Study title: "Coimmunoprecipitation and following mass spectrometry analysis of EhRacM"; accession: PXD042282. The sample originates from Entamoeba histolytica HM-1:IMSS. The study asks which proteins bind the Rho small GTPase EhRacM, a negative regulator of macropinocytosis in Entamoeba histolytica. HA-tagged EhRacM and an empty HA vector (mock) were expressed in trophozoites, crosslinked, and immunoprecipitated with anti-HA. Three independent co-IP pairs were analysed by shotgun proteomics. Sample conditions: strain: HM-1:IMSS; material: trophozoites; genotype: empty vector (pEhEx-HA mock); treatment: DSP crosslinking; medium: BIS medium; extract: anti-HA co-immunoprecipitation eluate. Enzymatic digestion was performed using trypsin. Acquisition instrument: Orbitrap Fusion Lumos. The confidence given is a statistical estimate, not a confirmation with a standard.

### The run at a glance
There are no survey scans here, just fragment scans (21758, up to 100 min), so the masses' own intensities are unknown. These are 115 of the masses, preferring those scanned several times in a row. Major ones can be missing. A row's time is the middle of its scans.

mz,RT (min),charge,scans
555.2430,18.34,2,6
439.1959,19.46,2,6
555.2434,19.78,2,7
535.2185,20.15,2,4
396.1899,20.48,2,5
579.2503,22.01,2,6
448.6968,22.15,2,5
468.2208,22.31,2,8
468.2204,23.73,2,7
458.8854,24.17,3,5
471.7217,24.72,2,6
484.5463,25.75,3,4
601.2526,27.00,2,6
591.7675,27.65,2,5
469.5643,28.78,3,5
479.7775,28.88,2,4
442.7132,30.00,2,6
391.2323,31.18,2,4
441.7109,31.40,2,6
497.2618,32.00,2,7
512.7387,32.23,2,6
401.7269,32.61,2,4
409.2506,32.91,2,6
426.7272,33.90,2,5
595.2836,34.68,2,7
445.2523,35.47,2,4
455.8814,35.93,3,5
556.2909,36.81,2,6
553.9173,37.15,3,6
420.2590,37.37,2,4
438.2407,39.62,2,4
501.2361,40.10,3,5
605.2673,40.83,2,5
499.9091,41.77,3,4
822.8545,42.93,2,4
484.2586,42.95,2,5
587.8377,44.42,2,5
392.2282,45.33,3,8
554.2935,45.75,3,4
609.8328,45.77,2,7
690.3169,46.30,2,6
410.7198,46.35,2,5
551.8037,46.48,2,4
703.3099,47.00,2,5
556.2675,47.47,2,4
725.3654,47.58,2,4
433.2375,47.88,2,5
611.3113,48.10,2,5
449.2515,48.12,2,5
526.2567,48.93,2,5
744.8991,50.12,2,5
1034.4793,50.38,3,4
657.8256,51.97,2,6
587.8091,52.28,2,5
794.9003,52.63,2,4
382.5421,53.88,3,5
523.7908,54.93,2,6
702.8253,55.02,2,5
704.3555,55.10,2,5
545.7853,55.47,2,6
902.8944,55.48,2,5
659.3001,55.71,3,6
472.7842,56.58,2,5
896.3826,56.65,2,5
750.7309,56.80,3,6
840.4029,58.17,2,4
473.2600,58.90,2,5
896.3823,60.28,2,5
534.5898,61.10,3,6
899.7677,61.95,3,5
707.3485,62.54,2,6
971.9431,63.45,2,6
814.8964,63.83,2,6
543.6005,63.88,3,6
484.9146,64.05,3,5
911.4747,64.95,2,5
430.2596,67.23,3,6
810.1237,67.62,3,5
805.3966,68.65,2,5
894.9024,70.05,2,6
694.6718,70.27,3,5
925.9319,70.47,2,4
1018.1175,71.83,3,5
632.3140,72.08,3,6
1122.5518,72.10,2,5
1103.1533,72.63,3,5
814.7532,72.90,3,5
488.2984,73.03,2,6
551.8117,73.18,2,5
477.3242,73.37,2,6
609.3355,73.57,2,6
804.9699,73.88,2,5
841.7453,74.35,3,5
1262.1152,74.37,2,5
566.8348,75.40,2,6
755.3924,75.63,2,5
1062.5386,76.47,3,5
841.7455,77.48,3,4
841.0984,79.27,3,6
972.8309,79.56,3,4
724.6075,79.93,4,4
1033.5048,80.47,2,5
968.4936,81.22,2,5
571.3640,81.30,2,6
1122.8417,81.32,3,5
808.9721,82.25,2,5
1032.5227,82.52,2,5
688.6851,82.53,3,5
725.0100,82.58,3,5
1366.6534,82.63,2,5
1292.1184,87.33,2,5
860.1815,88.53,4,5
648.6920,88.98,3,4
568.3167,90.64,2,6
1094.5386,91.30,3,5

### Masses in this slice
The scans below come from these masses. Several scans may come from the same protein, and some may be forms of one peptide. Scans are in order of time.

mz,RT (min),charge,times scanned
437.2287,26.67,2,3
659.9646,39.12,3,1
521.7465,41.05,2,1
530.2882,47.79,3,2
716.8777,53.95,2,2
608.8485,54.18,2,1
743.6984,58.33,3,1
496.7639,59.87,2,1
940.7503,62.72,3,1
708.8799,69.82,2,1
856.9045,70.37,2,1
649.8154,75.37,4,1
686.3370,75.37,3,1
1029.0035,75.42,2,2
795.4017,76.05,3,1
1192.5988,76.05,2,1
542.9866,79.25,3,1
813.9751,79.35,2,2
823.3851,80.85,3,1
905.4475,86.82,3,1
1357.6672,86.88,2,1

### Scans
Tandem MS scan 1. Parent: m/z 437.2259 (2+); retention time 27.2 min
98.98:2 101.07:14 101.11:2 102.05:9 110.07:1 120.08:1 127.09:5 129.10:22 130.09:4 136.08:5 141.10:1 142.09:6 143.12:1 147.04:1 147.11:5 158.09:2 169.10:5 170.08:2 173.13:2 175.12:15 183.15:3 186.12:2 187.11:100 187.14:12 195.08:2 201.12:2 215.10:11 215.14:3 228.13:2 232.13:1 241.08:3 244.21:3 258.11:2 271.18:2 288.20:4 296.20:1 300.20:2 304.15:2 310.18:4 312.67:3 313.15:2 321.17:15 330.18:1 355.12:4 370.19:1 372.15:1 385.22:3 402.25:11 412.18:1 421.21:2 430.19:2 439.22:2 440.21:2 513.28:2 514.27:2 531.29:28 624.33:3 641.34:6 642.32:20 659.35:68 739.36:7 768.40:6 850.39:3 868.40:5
Explained peaks:
* 175.12 = y1
* 288.20 = y2
* 402.25 = y3
* 531.29 = y4
* 659.35 = y5
* 330.18 = y5²⁺
* 215.10 = b2
* 158.09 = y1-NH3
* 271.18 = y2-NH3
* 385.22 = y3-NH3
* 513.28 = y4-H2O
* 514.27 = y4-NH3
* 641.34 = y5-H2O
* 642.32 = y5-NH3
* 321.17 = y5-H2O²⁺
* 187.11 = a2
* 228.13 = VQ internal
* 258.11 = QE internal
* 372.15 = QEN internal
* 101.07 = Q immonium
* 102.05 = E immonium
Proposed peptides: {"DVQENIR": "99%"}
Source protein: Protein transport protein SEC23 (EHI_008730, A0A8U0WPW4)
Another precursor seems to contribute: KVTLEDGKEYK, 3+, precursor 437.24. Ions: y1 147.11, y2 310.18, y3 439.22, y5 624.33, y6 739.36, y7 868.40

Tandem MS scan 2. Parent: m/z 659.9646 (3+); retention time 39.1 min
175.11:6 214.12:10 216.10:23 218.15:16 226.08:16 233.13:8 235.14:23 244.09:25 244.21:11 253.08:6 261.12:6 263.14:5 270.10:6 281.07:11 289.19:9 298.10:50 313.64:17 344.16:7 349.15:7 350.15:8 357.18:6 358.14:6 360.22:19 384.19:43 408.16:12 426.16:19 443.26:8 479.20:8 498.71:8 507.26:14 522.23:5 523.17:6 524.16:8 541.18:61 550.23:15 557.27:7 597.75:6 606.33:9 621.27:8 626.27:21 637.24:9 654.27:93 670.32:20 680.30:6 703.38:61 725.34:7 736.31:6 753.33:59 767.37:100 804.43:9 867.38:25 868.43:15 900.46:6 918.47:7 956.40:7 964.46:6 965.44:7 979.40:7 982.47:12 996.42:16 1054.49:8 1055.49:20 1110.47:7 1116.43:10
Explained peaks:
* 218.15 = y2
* 289.19 = y3
* 360.22 = y4
* 507.26 = y5
* 670.32 = y6
* 767.37 = y7
* 384.19 = y7²⁺
* 868.43 = y8
* 982.47 = y9
* 298.10 = b2
* 426.16 = b3
* 541.18 = b4
* 654.27 = b5
* 753.33 = b6
* 867.38 = b7
* 996.42 = b8
* 498.71 = b8²⁺
* 1110.47 = b9
* 736.31 = b12²⁺
* 443.26 = y5-CH4SO
* 606.33 = y6-CH4SO
* 703.38 = y7-CH4SO
* 804.43 = y8-CH4SO
* 918.47 = y9-CH4SO
* 964.46 = y9-H2O
* 965.44 = y9-NH3
* 523.17 = b4-H2O
* 524.16 = b4-NH3
* 637.24 = b5-NH3
* 979.40 = b8-NH3
* 597.75 = b10-NH3²⁺
* 270.10 = a2
* 626.27 = a5
* 725.34 = a6
* 214.12 = VN internal
* 216.10 = NT internal
* 233.13 = PY-CO internal
* 244.09 = QD internal
* 261.12 = PY internal
* 357.18 = QDI internal
* 358.14 = NEN internal
* 408.16 = PYM(ox) internal
* 479.20 = PYM(ox)A internal
* 550.23 = PYM(ox)AA internal
* 621.27 = PYM(ox)AAA internal
Proposed peptides: {"C(cam)HQDIVNENTPYM(ox)AAAK": "99%"}
Source protein: Protein transport protein SEC23 (EHI_008730, A0A8U0WPW4)

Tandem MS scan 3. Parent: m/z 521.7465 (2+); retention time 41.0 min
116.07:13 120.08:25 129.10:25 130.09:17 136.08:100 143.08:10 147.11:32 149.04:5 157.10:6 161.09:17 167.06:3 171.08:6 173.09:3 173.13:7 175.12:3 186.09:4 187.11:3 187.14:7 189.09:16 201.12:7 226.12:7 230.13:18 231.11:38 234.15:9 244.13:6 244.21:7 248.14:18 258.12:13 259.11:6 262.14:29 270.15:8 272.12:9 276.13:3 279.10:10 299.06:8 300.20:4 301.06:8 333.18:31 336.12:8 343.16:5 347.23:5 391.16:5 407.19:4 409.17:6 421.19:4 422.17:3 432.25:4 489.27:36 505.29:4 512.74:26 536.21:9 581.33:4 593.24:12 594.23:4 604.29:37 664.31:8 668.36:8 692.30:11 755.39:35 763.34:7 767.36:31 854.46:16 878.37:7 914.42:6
Explained peaks:
* 147.11 = y1
* 262.14 = y2
* 333.18 = y3
* 432.25 = y4
* 489.27 = y5
* 604.29 = y6
* 767.36 = y7
* 914.42 = y8
* 276.13 = b2
* 129.10 = y1-H2O
* 130.09 = y1-NH3
* 244.13 = y2-H2O
* 258.12 = b2-H2O
* 259.11 = b2-NH3
* 421.19 = b3-H2O
* 422.17 = b3-NH3
* 536.21 = b4-H2O
* 593.24 = b5-H2O
* 692.30 = b6-H2O
* 763.34 = b7-H2O
* 878.37 = b8-H2O
* 248.14 = a2
* 512.74 = p-H2O²⁺
* 157.10 = GV internal
* 272.12 = DGV internal
* 279.10 = YD internal
* 336.12 = YDG internal
* 343.16 = DGVA internal
* 120.08 = F immonium
* 136.08 = Y immonium
Proposed peptides: {"QFYDGVADK": "99%"}
Source protein: Protein transport protein SEC23 (EHI_008730, A0A8U0WPW4)

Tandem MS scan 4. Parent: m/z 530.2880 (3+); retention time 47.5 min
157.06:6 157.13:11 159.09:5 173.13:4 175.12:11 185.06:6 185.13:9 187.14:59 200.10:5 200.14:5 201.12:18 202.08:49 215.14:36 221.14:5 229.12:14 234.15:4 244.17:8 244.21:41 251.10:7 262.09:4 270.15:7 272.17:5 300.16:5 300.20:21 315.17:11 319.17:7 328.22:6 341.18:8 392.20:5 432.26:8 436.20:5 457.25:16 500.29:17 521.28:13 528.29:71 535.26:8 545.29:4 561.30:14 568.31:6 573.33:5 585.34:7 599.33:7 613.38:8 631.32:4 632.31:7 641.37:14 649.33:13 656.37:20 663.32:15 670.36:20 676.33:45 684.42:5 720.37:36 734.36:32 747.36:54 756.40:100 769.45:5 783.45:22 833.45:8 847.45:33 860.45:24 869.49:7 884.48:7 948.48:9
Explained peaks:
* 521.28 = y4
* 649.33 = y5
* 720.37 = y6
* 833.45 = y7
* 948.48 = y8
* 457.25 = b5
* 528.29 = b6
* 641.37 = b7
* 756.40 = b8
* 869.49 = b9
* 585.34 = y5-CH4SO
* 632.31 = y5-NH3
* 656.37 = y6-CH4SO
* 769.45 = y7-CH4SO
* 884.48 = y8-CH4SO
* 500.29 = a6
* 613.38 = a7
* 200.10 = GAA internal
* 300.16 = ALD internal
Proposed peptides: {"RATGAALDIAQNM(ox)LK": "99%"}
Source protein: Protein transport protein SEC23 (EHI_008730, A0A8U0WPW4)
Another precursor seems to contribute: SNLADEISGR, 2+, precursor 531.27. Ions: y1 175.12, b2 202.08, b3 315.17, y3 319.17, y4 432.26, y5 561.30, y6 676.33, y7 747.36, y8 860.45

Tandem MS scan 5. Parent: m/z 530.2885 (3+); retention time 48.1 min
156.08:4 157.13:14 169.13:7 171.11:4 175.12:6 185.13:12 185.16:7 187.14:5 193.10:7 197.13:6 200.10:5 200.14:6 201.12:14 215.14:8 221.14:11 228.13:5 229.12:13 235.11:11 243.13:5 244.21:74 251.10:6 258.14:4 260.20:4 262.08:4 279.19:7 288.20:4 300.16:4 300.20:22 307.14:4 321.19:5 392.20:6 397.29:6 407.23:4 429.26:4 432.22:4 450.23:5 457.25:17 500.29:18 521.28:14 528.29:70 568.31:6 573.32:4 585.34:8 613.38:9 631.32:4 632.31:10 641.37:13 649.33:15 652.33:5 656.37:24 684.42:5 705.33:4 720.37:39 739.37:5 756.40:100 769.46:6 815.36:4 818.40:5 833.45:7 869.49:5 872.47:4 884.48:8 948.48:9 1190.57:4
Same precursor as scan 4. The peaks in common include that scan's b7, b8, b9, y4, y5, y6, y7 and y8.
Explained peaks:
* 260.20 = y2
* 407.23 = y3
* 521.28 = y4
* 649.33 = y5
* 720.37 = y6
* 833.45 = y7
* 948.48 = y8
* 457.25 = b5
* 528.29 = b6
* 641.37 = b7
* 321.19 = b7²⁺
* 756.40 = b8
* 869.49 = b9
* 585.34 = y5-CH4SO
* 632.31 = y5-NH3
* 656.37 = y6-CH4SO
* 769.46 = y7-CH4SO
* 884.48 = y8-CH4SO
* 739.37 = b8-NH3
* 429.26 = a5
* 500.29 = a6
* 613.38 = a7
* 157.13 = AL-CO internal
* 185.13 = AL internal
* 200.10 = AQ internal
* 201.12 = LD-CO internal
* 229.12 = LD internal
* 262.08 = NM(ox) internal
* 300.16 = ALD internal
Proposed peptides: {"RATGAALDIAQNM(ox)LK": "99%"}
Source protein: Protein transport protein SEC23 (EHI_008730, A0A8U0WPW4)

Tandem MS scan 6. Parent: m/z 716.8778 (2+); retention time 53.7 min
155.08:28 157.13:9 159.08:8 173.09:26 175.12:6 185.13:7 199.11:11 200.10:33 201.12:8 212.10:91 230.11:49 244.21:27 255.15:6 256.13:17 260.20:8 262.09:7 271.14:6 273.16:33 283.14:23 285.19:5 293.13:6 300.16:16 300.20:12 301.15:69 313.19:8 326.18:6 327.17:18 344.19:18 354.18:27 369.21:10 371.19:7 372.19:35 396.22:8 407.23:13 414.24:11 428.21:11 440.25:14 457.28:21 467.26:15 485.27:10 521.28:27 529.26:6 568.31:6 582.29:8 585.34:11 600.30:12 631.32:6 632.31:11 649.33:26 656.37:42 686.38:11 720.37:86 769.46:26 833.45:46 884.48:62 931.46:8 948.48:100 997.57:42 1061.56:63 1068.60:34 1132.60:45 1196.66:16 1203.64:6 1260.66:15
Compared with scan 4, this peptide measures about 156.10 Da lighter. Shared peaks include that scan's y4, y5, y6, y7 and y8. Moved by the same mass: scan 4's b5 to 301.15 (b4 here), b6 to 372.19 (b5 here), b7 to 485.27 (b6 here), b8 to 600.30 (b7 here).
Explained peaks:
* 260.20 = y2
* 407.23 = y3
* 521.28 = y4
* 649.33 = y5
* 720.37 = y6
* 833.45 = y7
* 948.48 = y8
* 1061.56 = y9
* 1132.60 = y10
* 1203.64 = y11
* 1260.66 = y12
* 173.09 = b2
* 230.11 = b3
* 301.15 = b4
* 372.19 = b5
* 485.27 = b6
* 600.30 = b7
* 585.34 = y5-CH4SO
* 632.31 = y5-NH3
* 656.37 = y6-CH4SO
* 769.46 = y7-CH4SO
* 884.48 = y8-CH4SO
* 931.46 = y8-NH3
* 997.57 = y9-CH4SO
* 1068.60 = y10-CH4SO
* 1196.66 = y12-CH4SO
* 155.08 = b2-H2O
* 212.10 = b3-H2O
* 283.14 = b4-H2O
* 354.18 = b5-H2O
* 467.26 = b6-H2O
* 582.29 = b7-H2O
* 273.16 = a4
* 344.19 = a5
* 457.28 = a6
* 157.13 = AL-CO internal
* 159.08 = TG internal
* 185.13 = AL internal
* 200.10 = AQ internal
* 262.09 = NM(ox) internal
* 300.16 = ALD internal
* 313.19 = IAQ internal
* 371.19 = AALD internal
* 428.21 = DIAQ internal
Proposed peptides: {"ATGAALDIAQNM(ox)LK": "99%"}
Source protein: Protein transport protein SEC23 (EHI_008730, A0A8U0WPW4)

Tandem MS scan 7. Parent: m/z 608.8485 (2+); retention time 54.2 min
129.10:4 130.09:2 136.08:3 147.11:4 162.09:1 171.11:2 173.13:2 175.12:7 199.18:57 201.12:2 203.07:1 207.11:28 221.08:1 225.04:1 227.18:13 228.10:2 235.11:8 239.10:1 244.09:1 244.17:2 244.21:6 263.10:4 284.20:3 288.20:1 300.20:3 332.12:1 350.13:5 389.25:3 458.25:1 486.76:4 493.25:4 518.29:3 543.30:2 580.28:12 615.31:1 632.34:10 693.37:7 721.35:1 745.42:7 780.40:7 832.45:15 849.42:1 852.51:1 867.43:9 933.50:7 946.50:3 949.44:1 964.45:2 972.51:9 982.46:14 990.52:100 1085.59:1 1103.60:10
Explained peaks:
* 175.12 = y1
* 288.20 = y2
* 389.25 = y3
* 518.29 = y4
* 632.34 = y5
* 745.42 = y6
* 832.45 = y7
* 933.50 = y8
* 990.52 = y9
* 1103.60 = y10
* 227.18 = b2
* 284.20 = b3
* 615.31 = y5-NH3
* 458.25 = y8-H2O²⁺
* 972.51 = y9-H2O
* 486.76 = y9-H2O²⁺
* 1085.59 = y10-H2O
* 543.30 = y10-H2O²⁺
* 199.18 = a2
* 171.11 = IG internal
* 173.13 = SL-CO internal
* 201.12 = SL internal
* 244.09 = NE internal
Proposed peptides: {"IIGTSLNETLR": "99%"}
Source protein: Protein transport protein SEC23 (EHI_008730, A0A8U0WPW4)
Another precursor seems to contribute: SFDSSISGNFR, 2+, precursor 608.78. Ions: b2 235.11, b3 350.13, y4 493.25, y5 580.28, y6 693.37, y7 780.40, y8 867.43, y9 982.46

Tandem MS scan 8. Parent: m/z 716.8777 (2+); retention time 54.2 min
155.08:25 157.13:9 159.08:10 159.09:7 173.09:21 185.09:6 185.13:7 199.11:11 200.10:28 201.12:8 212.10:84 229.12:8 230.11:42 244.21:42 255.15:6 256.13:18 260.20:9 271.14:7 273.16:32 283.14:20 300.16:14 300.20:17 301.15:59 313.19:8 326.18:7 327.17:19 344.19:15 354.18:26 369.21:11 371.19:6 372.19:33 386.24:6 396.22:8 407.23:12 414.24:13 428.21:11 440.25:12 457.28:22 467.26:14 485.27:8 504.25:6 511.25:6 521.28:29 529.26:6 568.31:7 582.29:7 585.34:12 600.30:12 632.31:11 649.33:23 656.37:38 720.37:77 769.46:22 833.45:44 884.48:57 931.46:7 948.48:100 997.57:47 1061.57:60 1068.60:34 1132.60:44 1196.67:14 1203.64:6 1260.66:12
The same precursor as scan 6. Shared peaks include that scan's y5, y6, y7, y8, y9, y10, y11 and y12.
Explained peaks:
* 260.20 = y2
* 407.23 = y3
* 521.28 = y4
* 649.33 = y5
* 720.37 = y6
* 833.45 = y7
* 948.48 = y8
* 1061.57 = y9
* 1132.60 = y10
* 1203.64 = y11
* 1260.66 = y12
* 173.09 = b2
* 230.11 = b3
* 301.15 = b4
* 372.19 = b5
* 485.27 = b6
* 600.30 = b7
* 504.25 = y4-NH3
* 585.34 = y5-CH4SO
* 632.31 = y5-NH3
* 656.37 = y6-CH4SO
* 769.46 = y7-CH4SO
* 884.48 = y8-CH4SO
* 931.46 = y8-NH3
* 997.57 = y9-CH4SO
* 1068.60 = y10-CH4SO
* 1196.67 = y12-CH4SO
* 155.08 = b2-H2O
* 212.10 = b3-H2O
* 283.14 = b4-H2O
* 354.18 = b5-H2O
* 467.26 = b6-H2O
* 582.29 = b7-H2O
* 273.16 = a4
* 344.19 = a5
* 457.28 = a6
* 157.13 = AL-CO internal
* 159.08 = TG internal
* 185.13 = AL internal
* 200.10 = AQ internal
* 201.12 = LD-CO internal
* 229.12 = LD internal
* 300.16 = ALD internal
* 313.19 = IAQ internal
* 371.19 = AALD internal
* 428.21 = DIAQ internal
Proposed peptides: {"ATGAALDIAQNM(ox)LK": "99%"}
Source protein: Protein transport protein SEC23 (EHI_008730, A0A8U0WPW4)

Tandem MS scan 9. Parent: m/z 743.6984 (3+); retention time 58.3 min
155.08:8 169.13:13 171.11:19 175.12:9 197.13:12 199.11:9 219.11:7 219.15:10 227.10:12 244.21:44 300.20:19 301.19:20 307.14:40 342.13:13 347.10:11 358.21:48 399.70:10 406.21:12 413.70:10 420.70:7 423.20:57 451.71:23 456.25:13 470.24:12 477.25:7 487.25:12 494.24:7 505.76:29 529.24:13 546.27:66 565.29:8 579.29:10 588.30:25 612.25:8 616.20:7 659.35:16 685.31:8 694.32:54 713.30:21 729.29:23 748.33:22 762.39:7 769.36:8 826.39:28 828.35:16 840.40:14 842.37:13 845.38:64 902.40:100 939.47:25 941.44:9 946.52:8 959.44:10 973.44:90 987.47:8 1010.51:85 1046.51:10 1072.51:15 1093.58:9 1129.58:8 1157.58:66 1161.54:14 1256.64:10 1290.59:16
Explained peaks:
* 301.19 = y3
* 358.21 = y4
* 487.25 = y5
* 588.30 = y6
* 748.33 = y7
* 845.38 = y8
* 423.20 = y8²⁺
* 902.40 = y9
* 451.71 = y9²⁺
* 973.44 = y10
* 1072.51 = y11
* 171.11 = b2
* 713.30 = b7
* 826.39 = b8
* 413.70 = b8²⁺
* 939.47 = b9
* 470.24 = b9²⁺
* 1010.51 = b10
* 505.76 = b10²⁺
* 1157.58 = b11
* 579.29 = b11²⁺
* 1256.64 = b12
* 828.35 = y8-NH3
* 762.39 = b8-CH4SO
* 1093.58 = b11-CH4SO
* 685.31 = a7
* 1129.58 = a11
* 155.08 = GP internal
* 219.11 = AF internal
Proposed peptides: {"AVNM(ox)SGHIIAFVAGPC(cam)TEGPGK": "99%"}
Source protein: Protein transport protein SEC23 (EHI_008730, A0A8U0WPW4)

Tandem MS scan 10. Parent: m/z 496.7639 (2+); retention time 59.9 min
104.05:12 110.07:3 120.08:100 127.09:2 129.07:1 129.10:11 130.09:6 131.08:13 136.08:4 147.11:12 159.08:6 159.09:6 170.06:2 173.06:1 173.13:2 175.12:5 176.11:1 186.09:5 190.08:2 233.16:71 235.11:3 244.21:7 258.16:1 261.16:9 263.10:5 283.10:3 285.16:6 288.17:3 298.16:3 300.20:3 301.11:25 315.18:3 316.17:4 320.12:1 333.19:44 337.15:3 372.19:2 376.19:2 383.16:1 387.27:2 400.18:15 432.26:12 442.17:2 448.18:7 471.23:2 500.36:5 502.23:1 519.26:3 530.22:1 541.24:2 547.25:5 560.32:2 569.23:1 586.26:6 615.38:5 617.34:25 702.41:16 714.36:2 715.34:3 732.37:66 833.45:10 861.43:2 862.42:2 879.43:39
Explained peaks:
* 147.11 = y1
* 333.19 = y2
* 432.26 = y3
* 560.32 = y4
* 617.34 = y5
* 732.37 = y6
* 879.43 = y7
* 261.16 = b2
* 376.19 = b3
* 129.10 = y1-H2O
* 130.09 = y1-NH3
* 315.18 = y2-H2O
* 316.17 = y2-NH3
* 714.36 = y6-H2O
* 715.34 = y6-NH3
* 861.43 = y7-H2O
* 862.42 = y7-NH3
* 233.16 = a2
* 173.06 = DG internal
* 186.09 = GQ internal
* 235.11 = FD-CO internal
* 263.10 = FD internal
* 285.16 = GQV internal
* 301.11 = DGQ internal
* 320.12 = FDG internal
* 400.18 = DGQV internal
* 448.18 = FDGQ internal
* 471.23 = GQVW internal
* 120.08 = F immonium
* 159.09 = W immonium
Proposed peptides: {"LFDGQVWK": "99%"}
Source protein: Protein transport protein SEC23 (EHI_008730, A0A8U0WPW4)

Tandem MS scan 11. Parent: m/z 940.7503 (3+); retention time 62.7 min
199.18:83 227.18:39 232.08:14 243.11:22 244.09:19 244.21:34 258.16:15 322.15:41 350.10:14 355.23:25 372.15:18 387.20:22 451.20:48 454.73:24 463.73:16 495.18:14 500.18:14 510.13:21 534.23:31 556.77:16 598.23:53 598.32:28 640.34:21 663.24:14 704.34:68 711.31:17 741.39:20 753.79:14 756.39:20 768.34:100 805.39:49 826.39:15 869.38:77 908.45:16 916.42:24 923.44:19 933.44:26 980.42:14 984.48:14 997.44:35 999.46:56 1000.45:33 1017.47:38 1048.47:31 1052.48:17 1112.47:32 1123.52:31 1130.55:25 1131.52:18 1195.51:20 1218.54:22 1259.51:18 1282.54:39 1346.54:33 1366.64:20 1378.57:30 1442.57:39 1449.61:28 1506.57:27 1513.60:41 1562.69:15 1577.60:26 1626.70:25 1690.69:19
Explained peaks:
* 598.23 = y4
* 711.31 = y5
* 768.34 = y6
* 869.38 = y7
* 997.44 = y8
* 1112.47 = y9
* 1259.51 = y10
* 1346.54 = y11
* 1506.57 = y12
* 753.79 = y12²⁺
* 1577.60 = y13
* 1690.69 = y14
* 227.18 = b2
* 355.23 = b3
* 598.32 = b5
* 756.39 = b7
* 916.42 = b8
* 1017.47 = b9
* 1130.55 = b10
* 980.42 = y8-NH3
* 1195.51 = y10-CH4SO
* 1282.54 = y11-CH4SO
* 1442.57 = y12-CH4SO
* 1513.60 = y13-CH4SO
* 1626.70 = y14-CH4SO
* 999.46 = b9-H2O
* 1000.45 = b9-NH3
* 199.18 = a2
* 232.08 = AC(cam) internal
* 243.11 = QN internal
* 244.09 = NE internal
* 350.10 = SM(ox)D internal
* 372.15 = QNE internal
* 510.13 = C(cam)SM(ox)D internal
Proposed peptides: {"LIQNESAC(cam)TILAC(cam)SM(ox)DQTGLMEM(diox)R": "55%", "LIQNESAC(cam)TILAC(cam)SM(ox)DQTGLM(diox)EMR": "35%"}
Positional isomers that this scan does not fully resolve.
Source protein: Protein transport protein SEC23 (EHI_008730, A0A8U0WPW4)

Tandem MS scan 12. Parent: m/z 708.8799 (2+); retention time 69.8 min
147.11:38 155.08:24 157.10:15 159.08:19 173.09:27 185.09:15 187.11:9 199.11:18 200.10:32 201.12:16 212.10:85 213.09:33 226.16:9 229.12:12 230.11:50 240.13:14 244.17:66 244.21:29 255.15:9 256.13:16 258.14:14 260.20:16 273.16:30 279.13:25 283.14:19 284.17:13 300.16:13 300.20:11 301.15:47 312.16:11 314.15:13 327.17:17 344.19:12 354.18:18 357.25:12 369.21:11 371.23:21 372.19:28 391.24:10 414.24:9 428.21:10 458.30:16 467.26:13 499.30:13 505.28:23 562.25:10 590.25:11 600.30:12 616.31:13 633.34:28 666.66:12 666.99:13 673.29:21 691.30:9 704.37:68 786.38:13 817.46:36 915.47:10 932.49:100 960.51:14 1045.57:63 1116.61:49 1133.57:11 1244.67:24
Compared with scan 8, this peptide measures about 16.00 Da lighter. Recurring here: scan 8's b2, b3, b4, b5, b7 and y2. Moved by the same mass: that scan's y3 to 391.24, y4 to 505.28, y5 to 633.34, y6 to 704.37, y7 to 817.46.
Explained peaks:
* 147.11 = y1
* 260.20 = y2
* 391.24 = y3
* 505.28 = y4
* 633.34 = y5
* 704.37 = y6
* 817.46 = y7
* 932.49 = y8
* 1045.57 = y9
* 1116.61 = y10
* 1244.67 = y12
* 173.09 = b2
* 230.11 = b3
* 301.15 = b4
* 372.19 = b5
* 600.30 = b7
* 616.31 = y5-NH3
* 915.47 = y8-NH3
* 155.08 = b2-H2O
* 212.10 = b3-H2O
* 283.14 = b4-H2O
* 354.18 = b5-H2O
* 467.26 = b6-H2O
* 273.16 = a4
* 344.19 = a5
* 159.08 = TG internal
* 200.10 = AQ internal
* 201.12 = LD-CO internal
* 229.12 = LD internal
* 300.16 = ALD internal
* 314.15 = AQN internal
* 428.21 = DIAQ internal
Proposed peptides: {"ATGAALDIAQNMLK": "99%"}
Source protein: Protein transport protein SEC23 (EHI_008730, A0A8U0WPW4)

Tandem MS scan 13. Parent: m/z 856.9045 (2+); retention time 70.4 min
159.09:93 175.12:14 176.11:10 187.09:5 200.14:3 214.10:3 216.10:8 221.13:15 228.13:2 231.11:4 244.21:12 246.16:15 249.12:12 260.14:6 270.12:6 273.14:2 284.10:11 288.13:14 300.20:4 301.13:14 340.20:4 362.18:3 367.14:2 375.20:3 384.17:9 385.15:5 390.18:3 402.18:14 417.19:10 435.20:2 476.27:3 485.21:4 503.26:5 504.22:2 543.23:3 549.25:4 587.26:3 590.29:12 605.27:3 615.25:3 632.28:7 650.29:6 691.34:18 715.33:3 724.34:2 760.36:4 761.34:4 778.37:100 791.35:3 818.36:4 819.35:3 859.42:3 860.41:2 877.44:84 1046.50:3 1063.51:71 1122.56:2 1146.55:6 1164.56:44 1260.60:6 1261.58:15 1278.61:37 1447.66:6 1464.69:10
Explained peaks:
* 175.12 = y1
* 246.16 = y2
* 375.20 = y3
* 503.26 = y4
* 590.29 = y5
* 691.34 = y6
* 778.37 = y7
* 877.44 = y8
* 1063.51 = y9
* 1164.56 = y10
* 1278.61 = y11
* 1464.69 = y12
* 249.12 = b2
* 435.20 = b3
* 549.25 = b4
* 650.29 = b5
* 760.36 = y7-H2O
* 761.34 = y7-NH3
* 859.42 = y8-H2O
* 860.41 = y8-NH3
* 1046.50 = y9-NH3
* 1146.55 = y10-H2O
* 1260.60 = y11-H2O
* 1261.58 = y11-NH3
* 1447.66 = y12-NH3
* 231.11 = b2-H2O
* 417.19 = b3-H2O
* 632.28 = b5-H2O
* 818.36 = b6-H2O
* 819.35 = b6-NH3
* 221.13 = a2
* 216.10 = NT internal
* 260.14 = TW-CO internal
* 270.12 = TW-H2O internal
* 273.14 = WN-CO internal
* 288.13 = TW internal
* 301.13 = WN internal
* 384.17 = TWN-H2O internal
* 402.18 = TWN internal
* 159.09 = W immonium
Proposed peptides: {"FTWNTWVSTSQEAR": "99%"}
Source protein: Protein transport protein SEC23 (EHI_008730, A0A8U0WPW4)

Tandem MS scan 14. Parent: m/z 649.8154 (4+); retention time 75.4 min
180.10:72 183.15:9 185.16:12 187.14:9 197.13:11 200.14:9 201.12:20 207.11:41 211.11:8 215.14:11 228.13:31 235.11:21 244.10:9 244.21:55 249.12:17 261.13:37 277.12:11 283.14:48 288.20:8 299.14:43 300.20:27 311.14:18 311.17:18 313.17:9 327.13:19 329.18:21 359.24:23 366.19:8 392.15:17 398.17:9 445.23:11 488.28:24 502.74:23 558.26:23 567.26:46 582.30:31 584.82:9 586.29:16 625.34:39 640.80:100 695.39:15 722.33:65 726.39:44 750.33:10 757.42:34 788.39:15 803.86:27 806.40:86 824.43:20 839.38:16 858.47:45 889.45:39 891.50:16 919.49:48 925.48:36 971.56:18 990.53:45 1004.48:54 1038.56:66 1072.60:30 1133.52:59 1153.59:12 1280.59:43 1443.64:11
Explained peaks:
* 288.20 = y2
* 359.24 = y3
* 488.28 = y4
* 625.34 = y5
* 313.17 = y5²⁺
* 726.39 = y6
* 889.45 = y7
* 445.23 = y7²⁺
* 1004.48 = y8
* 502.74 = y8²⁺
* 1133.52 = y9
* 567.26 = y9²⁺
* 1280.59 = y10
* 640.80 = y10²⁺
* 1443.64 = y11
* 722.33 = y11²⁺
* 803.86 = y12²⁺
* 839.38 = y13²⁺
* 806.40 = b8
* 919.49 = b9
* 990.53 = b10
* 1153.59 = b11
* 558.26 = y9-H2O²⁺
* 366.19 = b7-H2O²⁺
* 788.39 = b8-H2O
* 891.50 = a9
* 207.11 = AY-CO internal
* 228.13 = GGI internal
* 235.11 = AY internal
* 249.12 = FE-CO internal
* 277.12 = FE internal
* 283.14 = YF-CO internal
* 299.14 = YY-CO internal
* 311.14 = YF internal
* 327.13 = YY internal
* 329.18 = TGGI internal
* 392.15 = FED internal
* 398.17 = AYY internal
Proposed peptides: {"KLYEGTGGIAYYFEDYTHEALR": "99%"}
Source protein: Protein transport protein SEC23 (EHI_008730, A0A8U0WPW4)
Another precursor seems to contribute: LM(ox)LTEIPYFR, 2+, precursor 649.85. Ions: b2 261.13, y4 582.30, y5 695.39, y6 824.43, y7 925.48, y8 1038.56

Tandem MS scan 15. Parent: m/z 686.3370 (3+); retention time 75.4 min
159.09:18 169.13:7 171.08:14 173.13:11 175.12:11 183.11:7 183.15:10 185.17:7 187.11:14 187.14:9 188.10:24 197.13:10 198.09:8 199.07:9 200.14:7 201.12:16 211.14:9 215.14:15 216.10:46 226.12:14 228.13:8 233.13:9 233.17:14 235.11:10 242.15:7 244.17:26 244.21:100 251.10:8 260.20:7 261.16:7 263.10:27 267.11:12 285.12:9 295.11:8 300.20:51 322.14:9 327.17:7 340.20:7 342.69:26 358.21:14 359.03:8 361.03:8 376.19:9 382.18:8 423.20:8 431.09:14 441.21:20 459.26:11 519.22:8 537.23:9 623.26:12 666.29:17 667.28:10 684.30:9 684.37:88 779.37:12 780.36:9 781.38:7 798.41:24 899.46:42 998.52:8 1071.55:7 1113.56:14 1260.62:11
Explained peaks:
* 244.17 = y2
* 358.21 = y3
* 459.26 = y4
* 684.37 = y6
* 342.69 = y6²⁺
* 798.41 = y7
* 899.46 = y8
* 998.52 = y9
* 1113.56 = y10
* 1260.62 = y11
* 216.10 = b2
* 537.23 = b5
* 684.30 = b6
* 340.20 = y3-H2O
* 781.38 = y7-NH3
* 198.09 = b2-H2O
* 199.07 = b2-NH3
* 285.12 = b3-H2O
* 519.22 = b5-H2O
* 666.29 = b6-H2O
* 667.28 = b6-NH3
* 779.37 = b7-H2O
* 780.36 = b7-NH3
* 188.10 = a2
* 173.13 = VT-CO internal
* 183.11 = VT-H2O internal
* 201.12 = VT internal
* 226.12 = PQ internal
* 233.17 = FI-CO internal
* 235.11 = YA internal
* 251.10 = SY internal
* 261.16 = FI internal
* 263.10 = FD internal
* 322.14 = SYA internal
* 327.17 = PQT internal
* 376.19 = IFD internal
* 382.18 = YAF internal
* 441.21 = TNPQ internal
Proposed peptides: {"NTSYAFIFDVTNPQTNPK": "99%"}
Source protein: Protein transport protein SEC23 (EHI_008730, A0A8U0WPW4)

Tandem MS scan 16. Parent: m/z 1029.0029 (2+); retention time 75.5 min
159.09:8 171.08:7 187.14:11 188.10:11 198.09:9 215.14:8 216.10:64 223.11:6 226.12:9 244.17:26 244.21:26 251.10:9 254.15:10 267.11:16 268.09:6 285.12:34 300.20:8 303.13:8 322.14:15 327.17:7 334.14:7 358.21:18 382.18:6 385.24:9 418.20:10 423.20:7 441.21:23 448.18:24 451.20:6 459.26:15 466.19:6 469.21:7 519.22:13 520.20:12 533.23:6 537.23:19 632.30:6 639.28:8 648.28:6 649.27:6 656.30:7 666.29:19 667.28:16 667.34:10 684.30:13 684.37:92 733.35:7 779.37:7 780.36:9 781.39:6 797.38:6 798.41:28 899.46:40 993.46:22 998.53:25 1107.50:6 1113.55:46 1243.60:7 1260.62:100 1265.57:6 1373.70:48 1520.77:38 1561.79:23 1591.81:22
The same neutral mass as scan 15, at another charge and at about the same time. Shared peaks include scan 15's y3, y4, y6, y7, y8, y9, y10 and y11.
Explained peaks:
* 244.17 = y2
* 358.21 = y3
* 459.26 = y4
* 684.37 = y6
* 798.41 = y7
* 899.46 = y8
* 998.53 = y9
* 1113.55 = y10
* 1260.62 = y11
* 1373.70 = y12
* 1520.77 = y13
* 1591.81 = y14
* 216.10 = b2
* 303.13 = b3
* 466.19 = b4
* 537.23 = b5
* 684.30 = b6
* 797.38 = b7
* 667.34 = y6-NH3
* 781.39 = y7-NH3
* 1243.60 = y11-NH3
* 198.09 = b2-H2O
* 285.12 = b3-H2O
* 448.18 = b4-H2O
* 519.22 = b5-H2O
* 520.20 = b5-NH3
* 666.29 = b6-H2O
* 667.28 = b6-NH3
* 779.37 = b7-H2O
* 780.36 = b7-NH3
* 188.10 = a2
* 656.30 = a6
* 223.11 = SY-CO internal
* 226.12 = PQ internal
* 251.10 = SY internal
* 322.14 = SYA internal
* 327.17 = PQT internal
* 382.18 = YAF internal
* 441.21 = TNPQ internal
* 469.21 = SYAF internal
Proposed peptides: {"NTSYAFIFDVTNPQTNPK": "99%"}
Source protein: Protein transport protein SEC23 (EHI_008730, A0A8U0WPW4)

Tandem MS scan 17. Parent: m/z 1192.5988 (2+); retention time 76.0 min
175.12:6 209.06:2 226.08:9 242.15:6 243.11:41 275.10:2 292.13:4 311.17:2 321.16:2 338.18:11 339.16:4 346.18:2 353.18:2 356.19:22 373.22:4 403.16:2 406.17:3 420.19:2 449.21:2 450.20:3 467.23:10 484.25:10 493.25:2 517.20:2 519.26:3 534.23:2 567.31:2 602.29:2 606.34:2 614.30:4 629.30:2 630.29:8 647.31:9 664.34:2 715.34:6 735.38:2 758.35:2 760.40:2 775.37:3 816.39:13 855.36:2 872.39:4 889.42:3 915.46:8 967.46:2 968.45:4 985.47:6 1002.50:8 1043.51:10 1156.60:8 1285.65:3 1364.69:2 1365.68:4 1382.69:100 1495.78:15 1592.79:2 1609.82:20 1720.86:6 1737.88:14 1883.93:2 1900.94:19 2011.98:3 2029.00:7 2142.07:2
Explained peaks:
* 175.12 = y1
* 338.18 = y2
* 467.23 = y3
* 614.30 = y4
* 715.34 = y5
* 816.39 = y6
* 915.46 = y7
* 1043.51 = y8
* 1156.60 = y9
* 1285.65 = y10
* 1382.69 = y11
* 1495.78 = y12
* 1609.82 = y13
* 1737.88 = y14
* 1900.94 = y15
* 2029.00 = y16
* 2142.07 = y17
* 243.11 = b2
* 356.19 = b3
* 484.25 = b4
* 647.31 = b5
* 775.37 = b6
* 889.42 = b7
* 1002.50 = b8
* 321.16 = y2-NH3
* 449.21 = y3-H2O
* 450.20 = y3-NH3
* 1364.69 = y11-H2O
* 1365.68 = y11-NH3
* 1592.79 = y13-NH3
* 1720.86 = y14-NH3
* 1883.93 = y15-NH3
* 2011.98 = y16-NH3
* 226.08 = b2-NH3
* 339.16 = b3-NH3
* 629.30 = b5-H2O
* 630.29 = b5-NH3
* 758.35 = b6-NH3
* 872.39 = b7-NH3
* 985.47 = b8-NH3
* 242.15 = QL internal
* 292.13 = QY internal
* 406.17 = YQN internal
* 420.19 = QYQ internal
* 519.26 = YQNL internal
* 534.23 = QYQN internal
* 567.31 = PELQV internal
Proposed peptides: {"NQLQYQNLPELQVTTFEYR": "99%"}
Source protein: Protein transport protein SEC23 (EHI_008730, A0A8U0WPW4)

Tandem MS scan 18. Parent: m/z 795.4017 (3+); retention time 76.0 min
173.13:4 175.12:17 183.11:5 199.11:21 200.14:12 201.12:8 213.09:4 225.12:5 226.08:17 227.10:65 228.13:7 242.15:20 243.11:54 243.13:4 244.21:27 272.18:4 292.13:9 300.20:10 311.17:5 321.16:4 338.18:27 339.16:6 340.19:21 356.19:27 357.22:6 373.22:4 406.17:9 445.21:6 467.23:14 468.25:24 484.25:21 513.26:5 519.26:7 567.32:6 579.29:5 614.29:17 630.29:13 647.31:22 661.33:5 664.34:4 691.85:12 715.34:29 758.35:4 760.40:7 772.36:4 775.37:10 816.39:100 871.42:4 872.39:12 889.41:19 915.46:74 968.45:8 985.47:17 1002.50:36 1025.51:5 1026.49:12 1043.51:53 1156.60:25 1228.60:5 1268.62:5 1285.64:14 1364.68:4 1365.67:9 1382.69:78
Same neutral mass as scan 17, at another charge and at about the same time. Recurring here: that scan's y4, y5, y6, y7, y8, y9, y10 and y11.
Explained peaks:
* 175.12 = y1
* 338.18 = y2
* 467.23 = y3
* 614.29 = y4
* 715.34 = y5
* 816.39 = y6
* 915.46 = y7
* 1043.51 = y8
* 1156.60 = y9
* 1285.64 = y10
* 1382.69 = y11
* 691.85 = y11²⁺
* 243.11 = b2
* 356.19 = b3
* 484.25 = b4
* 647.31 = b5
* 775.37 = b6
* 889.41 = b7
* 1002.50 = b8
* 1228.60 = b10
* 321.16 = y2-NH3
* 1025.51 = y8-H2O
* 1026.49 = y8-NH3
* 513.26 = y8-H2O²⁺
* 1268.62 = y10-NH3
* 1364.68 = y11-H2O
* 1365.67 = y11-NH3
* 226.08 = b2-NH3
* 339.16 = b3-NH3
* 630.29 = b5-NH3
* 758.35 = b6-NH3
* 872.39 = b7-NH3
* 985.47 = b8-NH3
* 173.13 = VT-CO internal
* 183.11 = VT-H2O internal
* 199.11 = PE-CO internal
* 200.14 = NL-CO internal
* 201.12 = VT internal
* 225.12 = EL-H2O internal
* 227.10 = PE internal
* 228.13 = NL internal
* 242.15 = QL internal
* 243.13 = EL internal
* 292.13 = QY internal
* 340.19 = LPE internal
* 406.17 = YQN internal
* 468.25 = PELQ internal
* 519.26 = YQNL internal
* 567.32 = PELQV internal
Proposed peptides: {"NQLQYQNLPELQVTTFEYR": "99%"}
Source protein: Protein transport protein SEC23 (EHI_008730, A0A8U0WPW4)

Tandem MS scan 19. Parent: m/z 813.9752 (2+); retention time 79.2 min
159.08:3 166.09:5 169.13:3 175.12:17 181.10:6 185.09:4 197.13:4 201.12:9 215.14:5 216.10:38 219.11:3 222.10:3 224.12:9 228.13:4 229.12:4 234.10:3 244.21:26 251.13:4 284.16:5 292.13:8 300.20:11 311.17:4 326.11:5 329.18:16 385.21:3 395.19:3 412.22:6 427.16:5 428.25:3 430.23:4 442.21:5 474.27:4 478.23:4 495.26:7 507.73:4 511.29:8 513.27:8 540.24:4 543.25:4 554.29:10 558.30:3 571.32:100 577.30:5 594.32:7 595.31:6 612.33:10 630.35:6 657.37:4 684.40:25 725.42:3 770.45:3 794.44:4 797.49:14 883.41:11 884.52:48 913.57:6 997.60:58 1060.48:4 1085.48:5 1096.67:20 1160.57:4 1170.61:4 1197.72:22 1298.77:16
Explained peaks:
* 175.12 = y1
* 474.27 = y4
* 571.32 = y5
* 684.40 = y6
* 797.49 = y7
* 884.52 = y8
* 997.60 = y9
* 1096.67 = y10
* 1197.72 = y11
* 1298.77 = y12
* 216.10 = b2
* 329.18 = b3
* 430.23 = b4
* 630.35 = b6
* 554.29 = y5-NH3
* 311.17 = b3-H2O
* 412.22 = b4-H2O
* 513.27 = b5-H2O
* 612.33 = b6-H2O
* 725.42 = b7-H2O
* 197.13 = LT-H2O internal
* 201.12 = TV internal
* 215.14 = LT internal
* 228.13 = NL internal
Proposed peptides: {"TNLTTVISLLPPTTR": "99%"}
Source protein: Protein transport protein SEC23 (EHI_008730, A0A8U0WPW4)

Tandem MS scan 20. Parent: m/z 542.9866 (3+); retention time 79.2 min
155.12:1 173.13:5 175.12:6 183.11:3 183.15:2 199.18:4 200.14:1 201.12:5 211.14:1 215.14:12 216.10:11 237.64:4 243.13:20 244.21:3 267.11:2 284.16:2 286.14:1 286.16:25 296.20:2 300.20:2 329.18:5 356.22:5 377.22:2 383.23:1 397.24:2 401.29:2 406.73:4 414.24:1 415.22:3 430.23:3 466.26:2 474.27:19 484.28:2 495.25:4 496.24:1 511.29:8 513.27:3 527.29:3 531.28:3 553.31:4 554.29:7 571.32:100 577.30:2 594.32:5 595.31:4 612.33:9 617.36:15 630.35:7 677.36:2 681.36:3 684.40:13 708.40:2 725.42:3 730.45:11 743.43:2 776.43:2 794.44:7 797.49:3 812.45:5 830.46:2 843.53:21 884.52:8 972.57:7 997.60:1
The same neutral mass as scan 19, in a different charge state and at about the same time. The peaks in common include that scan's b6, y1, y4, y5, y6, y7, y8 and y9.
Explained peaks:
* 175.12 = y1
* 377.22 = y3
* 474.27 = y4
* 237.64 = y4²⁺
* 571.32 = y5
* 286.16 = y5²⁺
* 684.40 = y6
* 797.49 = y7
* 884.52 = y8
* 997.60 = y9
* 216.10 = b2
* 329.18 = b3
* 430.23 = b4
* 531.28 = b5
* 630.35 = b6
* 743.43 = b7
* 830.46 = b8
* 553.31 = y5-H2O
* 554.29 = y5-NH3
* 513.27 = b5-H2O
* 612.33 = b6-H2O
* 725.42 = b7-H2O
* 812.45 = b8-H2O
* 173.13 = TV-CO internal
* 183.11 = TV-H2O internal
* 183.15 = LP-CO internal
* 201.12 = TV internal
* 211.14 = LP internal
* 215.14 = LT internal
Proposed peptides: {"TNLTTVISLLPPTTR": "99%"}
Source protein: Protein transport protein SEC23 (EHI_008730, A0A8U0WPW4)

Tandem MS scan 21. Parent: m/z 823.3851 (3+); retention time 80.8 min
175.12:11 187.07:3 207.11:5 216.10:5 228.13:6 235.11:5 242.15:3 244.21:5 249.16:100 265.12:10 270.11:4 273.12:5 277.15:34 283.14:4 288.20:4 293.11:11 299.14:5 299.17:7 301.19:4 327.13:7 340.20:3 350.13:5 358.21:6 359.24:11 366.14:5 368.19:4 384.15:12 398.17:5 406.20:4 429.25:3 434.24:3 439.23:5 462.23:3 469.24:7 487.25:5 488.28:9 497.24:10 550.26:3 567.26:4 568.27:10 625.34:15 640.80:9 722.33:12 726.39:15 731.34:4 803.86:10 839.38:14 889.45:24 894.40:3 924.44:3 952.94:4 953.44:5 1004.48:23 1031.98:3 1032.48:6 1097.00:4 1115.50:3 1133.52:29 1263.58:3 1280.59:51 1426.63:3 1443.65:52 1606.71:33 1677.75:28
Compared with scan 14, the neutral mass is about 128.10 Da lighter. Shared peaks include scan 14's y9, y9²⁺, y10, y10²⁺, y11, y11²⁺, y12²⁺ and y13²⁺.
Explained peaks:
* 175.12 = y1
* 288.20 = y2
* 359.24 = y3
* 488.28 = y4
* 625.34 = y5
* 726.39 = y6
* 889.45 = y7
* 1004.48 = y8
* 1133.52 = y9
* 567.26 = y9²⁺
* 1280.59 = y10
* 640.80 = y10²⁺
* 1443.65 = y11
* 722.33 = y11²⁺
* 1606.71 = y12
* 803.86 = y12²⁺
* 1677.75 = y13
* 839.38 = y13²⁺
* 924.44 = y15²⁺
* 952.94 = y16²⁺
* 1031.98 = y18²⁺
* 731.34 = y19³⁺
* 277.15 = b2
* 406.20 = b3
* 1115.50 = y9-H2O
* 1426.63 = y11-NH3
* 249.16 = a2
* 187.07 = EG internal
* 207.11 = AY-CO internal
* 216.10 = GTG internal
* 228.13 = GGI internal
* 235.11 = AY internal
* 242.15 = GIA internal
* 265.12 = YT internal
* 273.12 = GTGG internal
* 293.11 = YE internal
* 299.14 = YY-CO internal
* 299.17 = GGIA internal
* 327.13 = YY internal
* 350.13 = YEG internal
* 398.17 = AYY internal
* 953.44 = y16²⁺+i
* 1032.48 = y18²⁺+i
Proposed peptides: {"LYEGTGGIAYYFEDYTHEALR": "99%"}
Source protein: Protein transport protein SEC23 (EHI_008730, A0A8U0WPW4)

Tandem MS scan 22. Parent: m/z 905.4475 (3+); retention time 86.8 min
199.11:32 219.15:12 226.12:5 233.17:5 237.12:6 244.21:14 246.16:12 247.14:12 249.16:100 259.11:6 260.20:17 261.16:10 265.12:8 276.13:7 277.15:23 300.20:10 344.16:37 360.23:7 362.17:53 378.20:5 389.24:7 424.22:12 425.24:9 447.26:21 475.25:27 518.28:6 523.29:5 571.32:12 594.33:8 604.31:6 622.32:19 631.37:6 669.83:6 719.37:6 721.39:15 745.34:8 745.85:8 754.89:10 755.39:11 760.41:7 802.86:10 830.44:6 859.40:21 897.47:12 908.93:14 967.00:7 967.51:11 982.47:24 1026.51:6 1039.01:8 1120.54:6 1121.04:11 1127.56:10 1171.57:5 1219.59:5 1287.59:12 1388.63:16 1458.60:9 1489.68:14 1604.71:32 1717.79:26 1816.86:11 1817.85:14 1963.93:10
Explained peaks:
* 260.20 = y2
* 389.24 = y3
* 518.28 = y4
* 631.37 = y5
* 760.41 = y6
* 897.47 = y7
* 1026.51 = y8
* 1127.56 = y9
* 1287.59 = y10
* 1388.63 = y11
* 1489.68 = y12
* 745.34 = y12²⁺
* 1604.71 = y13
* 802.86 = y13²⁺
* 1717.79 = y14
* 859.40 = y14²⁺
* 1816.86 = y15
* 908.93 = y15²⁺
* 1963.93 = y16
* 982.47 = y16²⁺
* 1039.01 = y17²⁺
* 1120.54 = y18²⁺
* 1219.59 = y20²⁺
* 277.15 = b2
* 475.25 = b4
* 1817.85 = b15
* 249.16 = a2
* 447.26 = a4
* 199.11 = PT internal
* 219.15 = FV-CO internal
* 233.17 = IF-CO internal
* 237.12 = TY-CO internal
* 247.14 = FV internal
* 261.16 = IF internal
* 265.12 = TY internal
* 344.16 = PTY-H2O internal
* 360.23 = IFV internal
* 362.17 = PTY internal
* 378.20 = TYI internal
* 424.22 = YIF internal
* 523.29 = YIFV internal
* 622.32 = PTYIF internal
* 721.39 = PTYIFV internal
* 745.85 = y12²⁺+i
* 1121.04 = y18²⁺+i
Proposed peptides: {"YIPTYIFVIDTTC(cam)TEHELEELK": "99%"}
Source protein: Protein transport protein SEC23 (EHI_008730, A0A8U0WPW4)

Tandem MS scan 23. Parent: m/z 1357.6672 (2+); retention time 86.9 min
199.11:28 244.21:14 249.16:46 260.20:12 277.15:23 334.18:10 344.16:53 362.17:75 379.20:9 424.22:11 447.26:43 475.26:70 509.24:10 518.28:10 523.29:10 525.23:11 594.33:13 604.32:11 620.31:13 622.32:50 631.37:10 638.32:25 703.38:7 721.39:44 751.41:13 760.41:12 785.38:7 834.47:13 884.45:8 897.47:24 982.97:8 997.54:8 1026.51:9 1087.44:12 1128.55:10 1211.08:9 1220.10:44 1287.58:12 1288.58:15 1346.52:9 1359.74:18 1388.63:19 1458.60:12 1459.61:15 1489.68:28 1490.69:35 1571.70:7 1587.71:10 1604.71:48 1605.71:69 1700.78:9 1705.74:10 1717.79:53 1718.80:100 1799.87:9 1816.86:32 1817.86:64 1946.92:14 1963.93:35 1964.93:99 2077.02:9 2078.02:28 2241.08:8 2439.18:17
Same neutral mass as scan 22, in a different charge state and at about the same time. The peaks in common include that scan's y8, y10, y11, y12, y13, y14, y15 and y16.
Explained peaks:
* 260.20 = y2
* 518.28 = y4
* 631.37 = y5
* 760.41 = y6
* 897.47 = y7
* 1026.51 = y8
* 1287.58 = y10
* 1388.63 = y11
* 1489.68 = y12
* 1604.71 = y13
* 1717.79 = y14
* 1816.86 = y15
* 1963.93 = y16
* 2077.02 = y17
* 277.15 = b2
* 475.26 = b4
* 638.32 = b5
* 751.41 = b6
* 997.54 = b8
* 1817.86 = b15
* 1700.78 = y14-NH3
* 1211.08 = y20-NH3²⁺
* 620.31 = b5-H2O
* 1799.87 = b15-H2O
* 249.16 = a2
* 447.26 = a4
* 344.16 = PTY-H2O internal
* 362.17 = PTY internal
* 424.22 = YIF internal
* 509.24 = EHEL internal
* 523.29 = YIFV internal
* 622.32 = PTYIF internal
* 721.39 = PTYIFV internal
* 1288.58 = y10+i
* 1490.69 = y12+i
* 1605.71 = y13+i
* 1718.80 = y14+i
Proposed peptides: {"YIPTYIFVIDTTC(cam)TEHELEELK": "99%"}
Source protein: Protein transport protein SEC23 (EHI_008730, A0A8U0WPW4)

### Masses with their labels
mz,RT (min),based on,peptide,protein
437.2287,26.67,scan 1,DVQENIR,Protein transport protein SEC23 (A0A8U0WPW4)
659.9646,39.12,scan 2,C(cam)HQDIVNENTPYM(ox)AAAK,Protein transport protein SEC23 (A0A8U0WPW4)
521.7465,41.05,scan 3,QFYDGVADK,Protein transport protein SEC23 (A0A8U0WPW4)
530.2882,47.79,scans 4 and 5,RATGAALDIAQNM(ox)LK,Protein transport protein SEC23 (A0A8U0WPW4)
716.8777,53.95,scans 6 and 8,ATGAALDIAQNM(ox)LK,Protein transport protein SEC23 (A0A8U0WPW4)
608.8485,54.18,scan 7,IIGTSLNETLR,Protein transport protein SEC23 (A0A8U0WPW4)
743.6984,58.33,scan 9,AVNM(ox)SGHIIAFVAGPC(cam)TEGPGK,Protein transport protein SEC23 (A0A8U0WPW4)
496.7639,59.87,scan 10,LFDGQVWK,Protein transport protein SEC23 (A0A8U0WPW4)
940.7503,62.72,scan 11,LIQNESAC(cam)TILAC(cam)SM(ox)DQTGLMEM(diox)R (site uncertain),Protein transport protein SEC23 (A0A8U0WPW4)
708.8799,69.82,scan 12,ATGAALDIAQNMLK,Protein transport protein SEC23 (A0A8U0WPW4)
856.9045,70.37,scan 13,FTWNTWVSTSQEAR,Protein transport protein SEC23 (A0A8U0WPW4)
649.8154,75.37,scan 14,KLYEGTGGIAYYFEDYTHEALR,Protein transport protein SEC23 (A0A8U0WPW4)
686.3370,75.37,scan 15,NTSYAFIFDVTNPQTNPK,Protein transport protein SEC23 (A0A8U0WPW4)
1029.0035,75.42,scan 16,NTSYAFIFDVTNPQTNPK,Protein transport protein SEC23 (A0A8U0WPW4)
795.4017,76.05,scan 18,NQLQYQNLPELQVTTFEYR,Protein transport protein SEC23 (A0A8U0WPW4)
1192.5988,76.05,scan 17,NQLQYQNLPELQVTTFEYR,Protein transport protein SEC23 (A0A8U0WPW4)
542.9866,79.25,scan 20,TNLTTVISLLPPTTR,Protein transport protein SEC23 (A0A8U0WPW4)
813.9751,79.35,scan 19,TNLTTVISLLPPTTR,Protein transport protein SEC23 (A0A8U0WPW4)
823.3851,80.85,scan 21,LYEGTGGIAYYFEDYTHEALR,Protein transport protein SEC23 (A0A8U0WPW4)
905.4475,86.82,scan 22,YIPTYIFVIDTTC(cam)TEHELEELK,Protein transport protein SEC23 (A0A8U0WPW4)
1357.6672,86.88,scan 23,YIPTYIFVIDTTC(cam)TEHELEELK,Protein transport protein SEC23 (A0A8U0WPW4)

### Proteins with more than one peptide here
- Scans 1, 2, 3, 4, 5, 6, 7, 8, 9, 10, 11, 12, 13, 14, 15, 16, 17, 18, 19, 20, 21, 22 and 23: 16 peptides of Protein transport protein SEC23 (EHI_008730, A0A8U0WPW4). These scans cover residues 14-27, 84-146, 229-348, 354-361 and 414-431 of its 721 residues.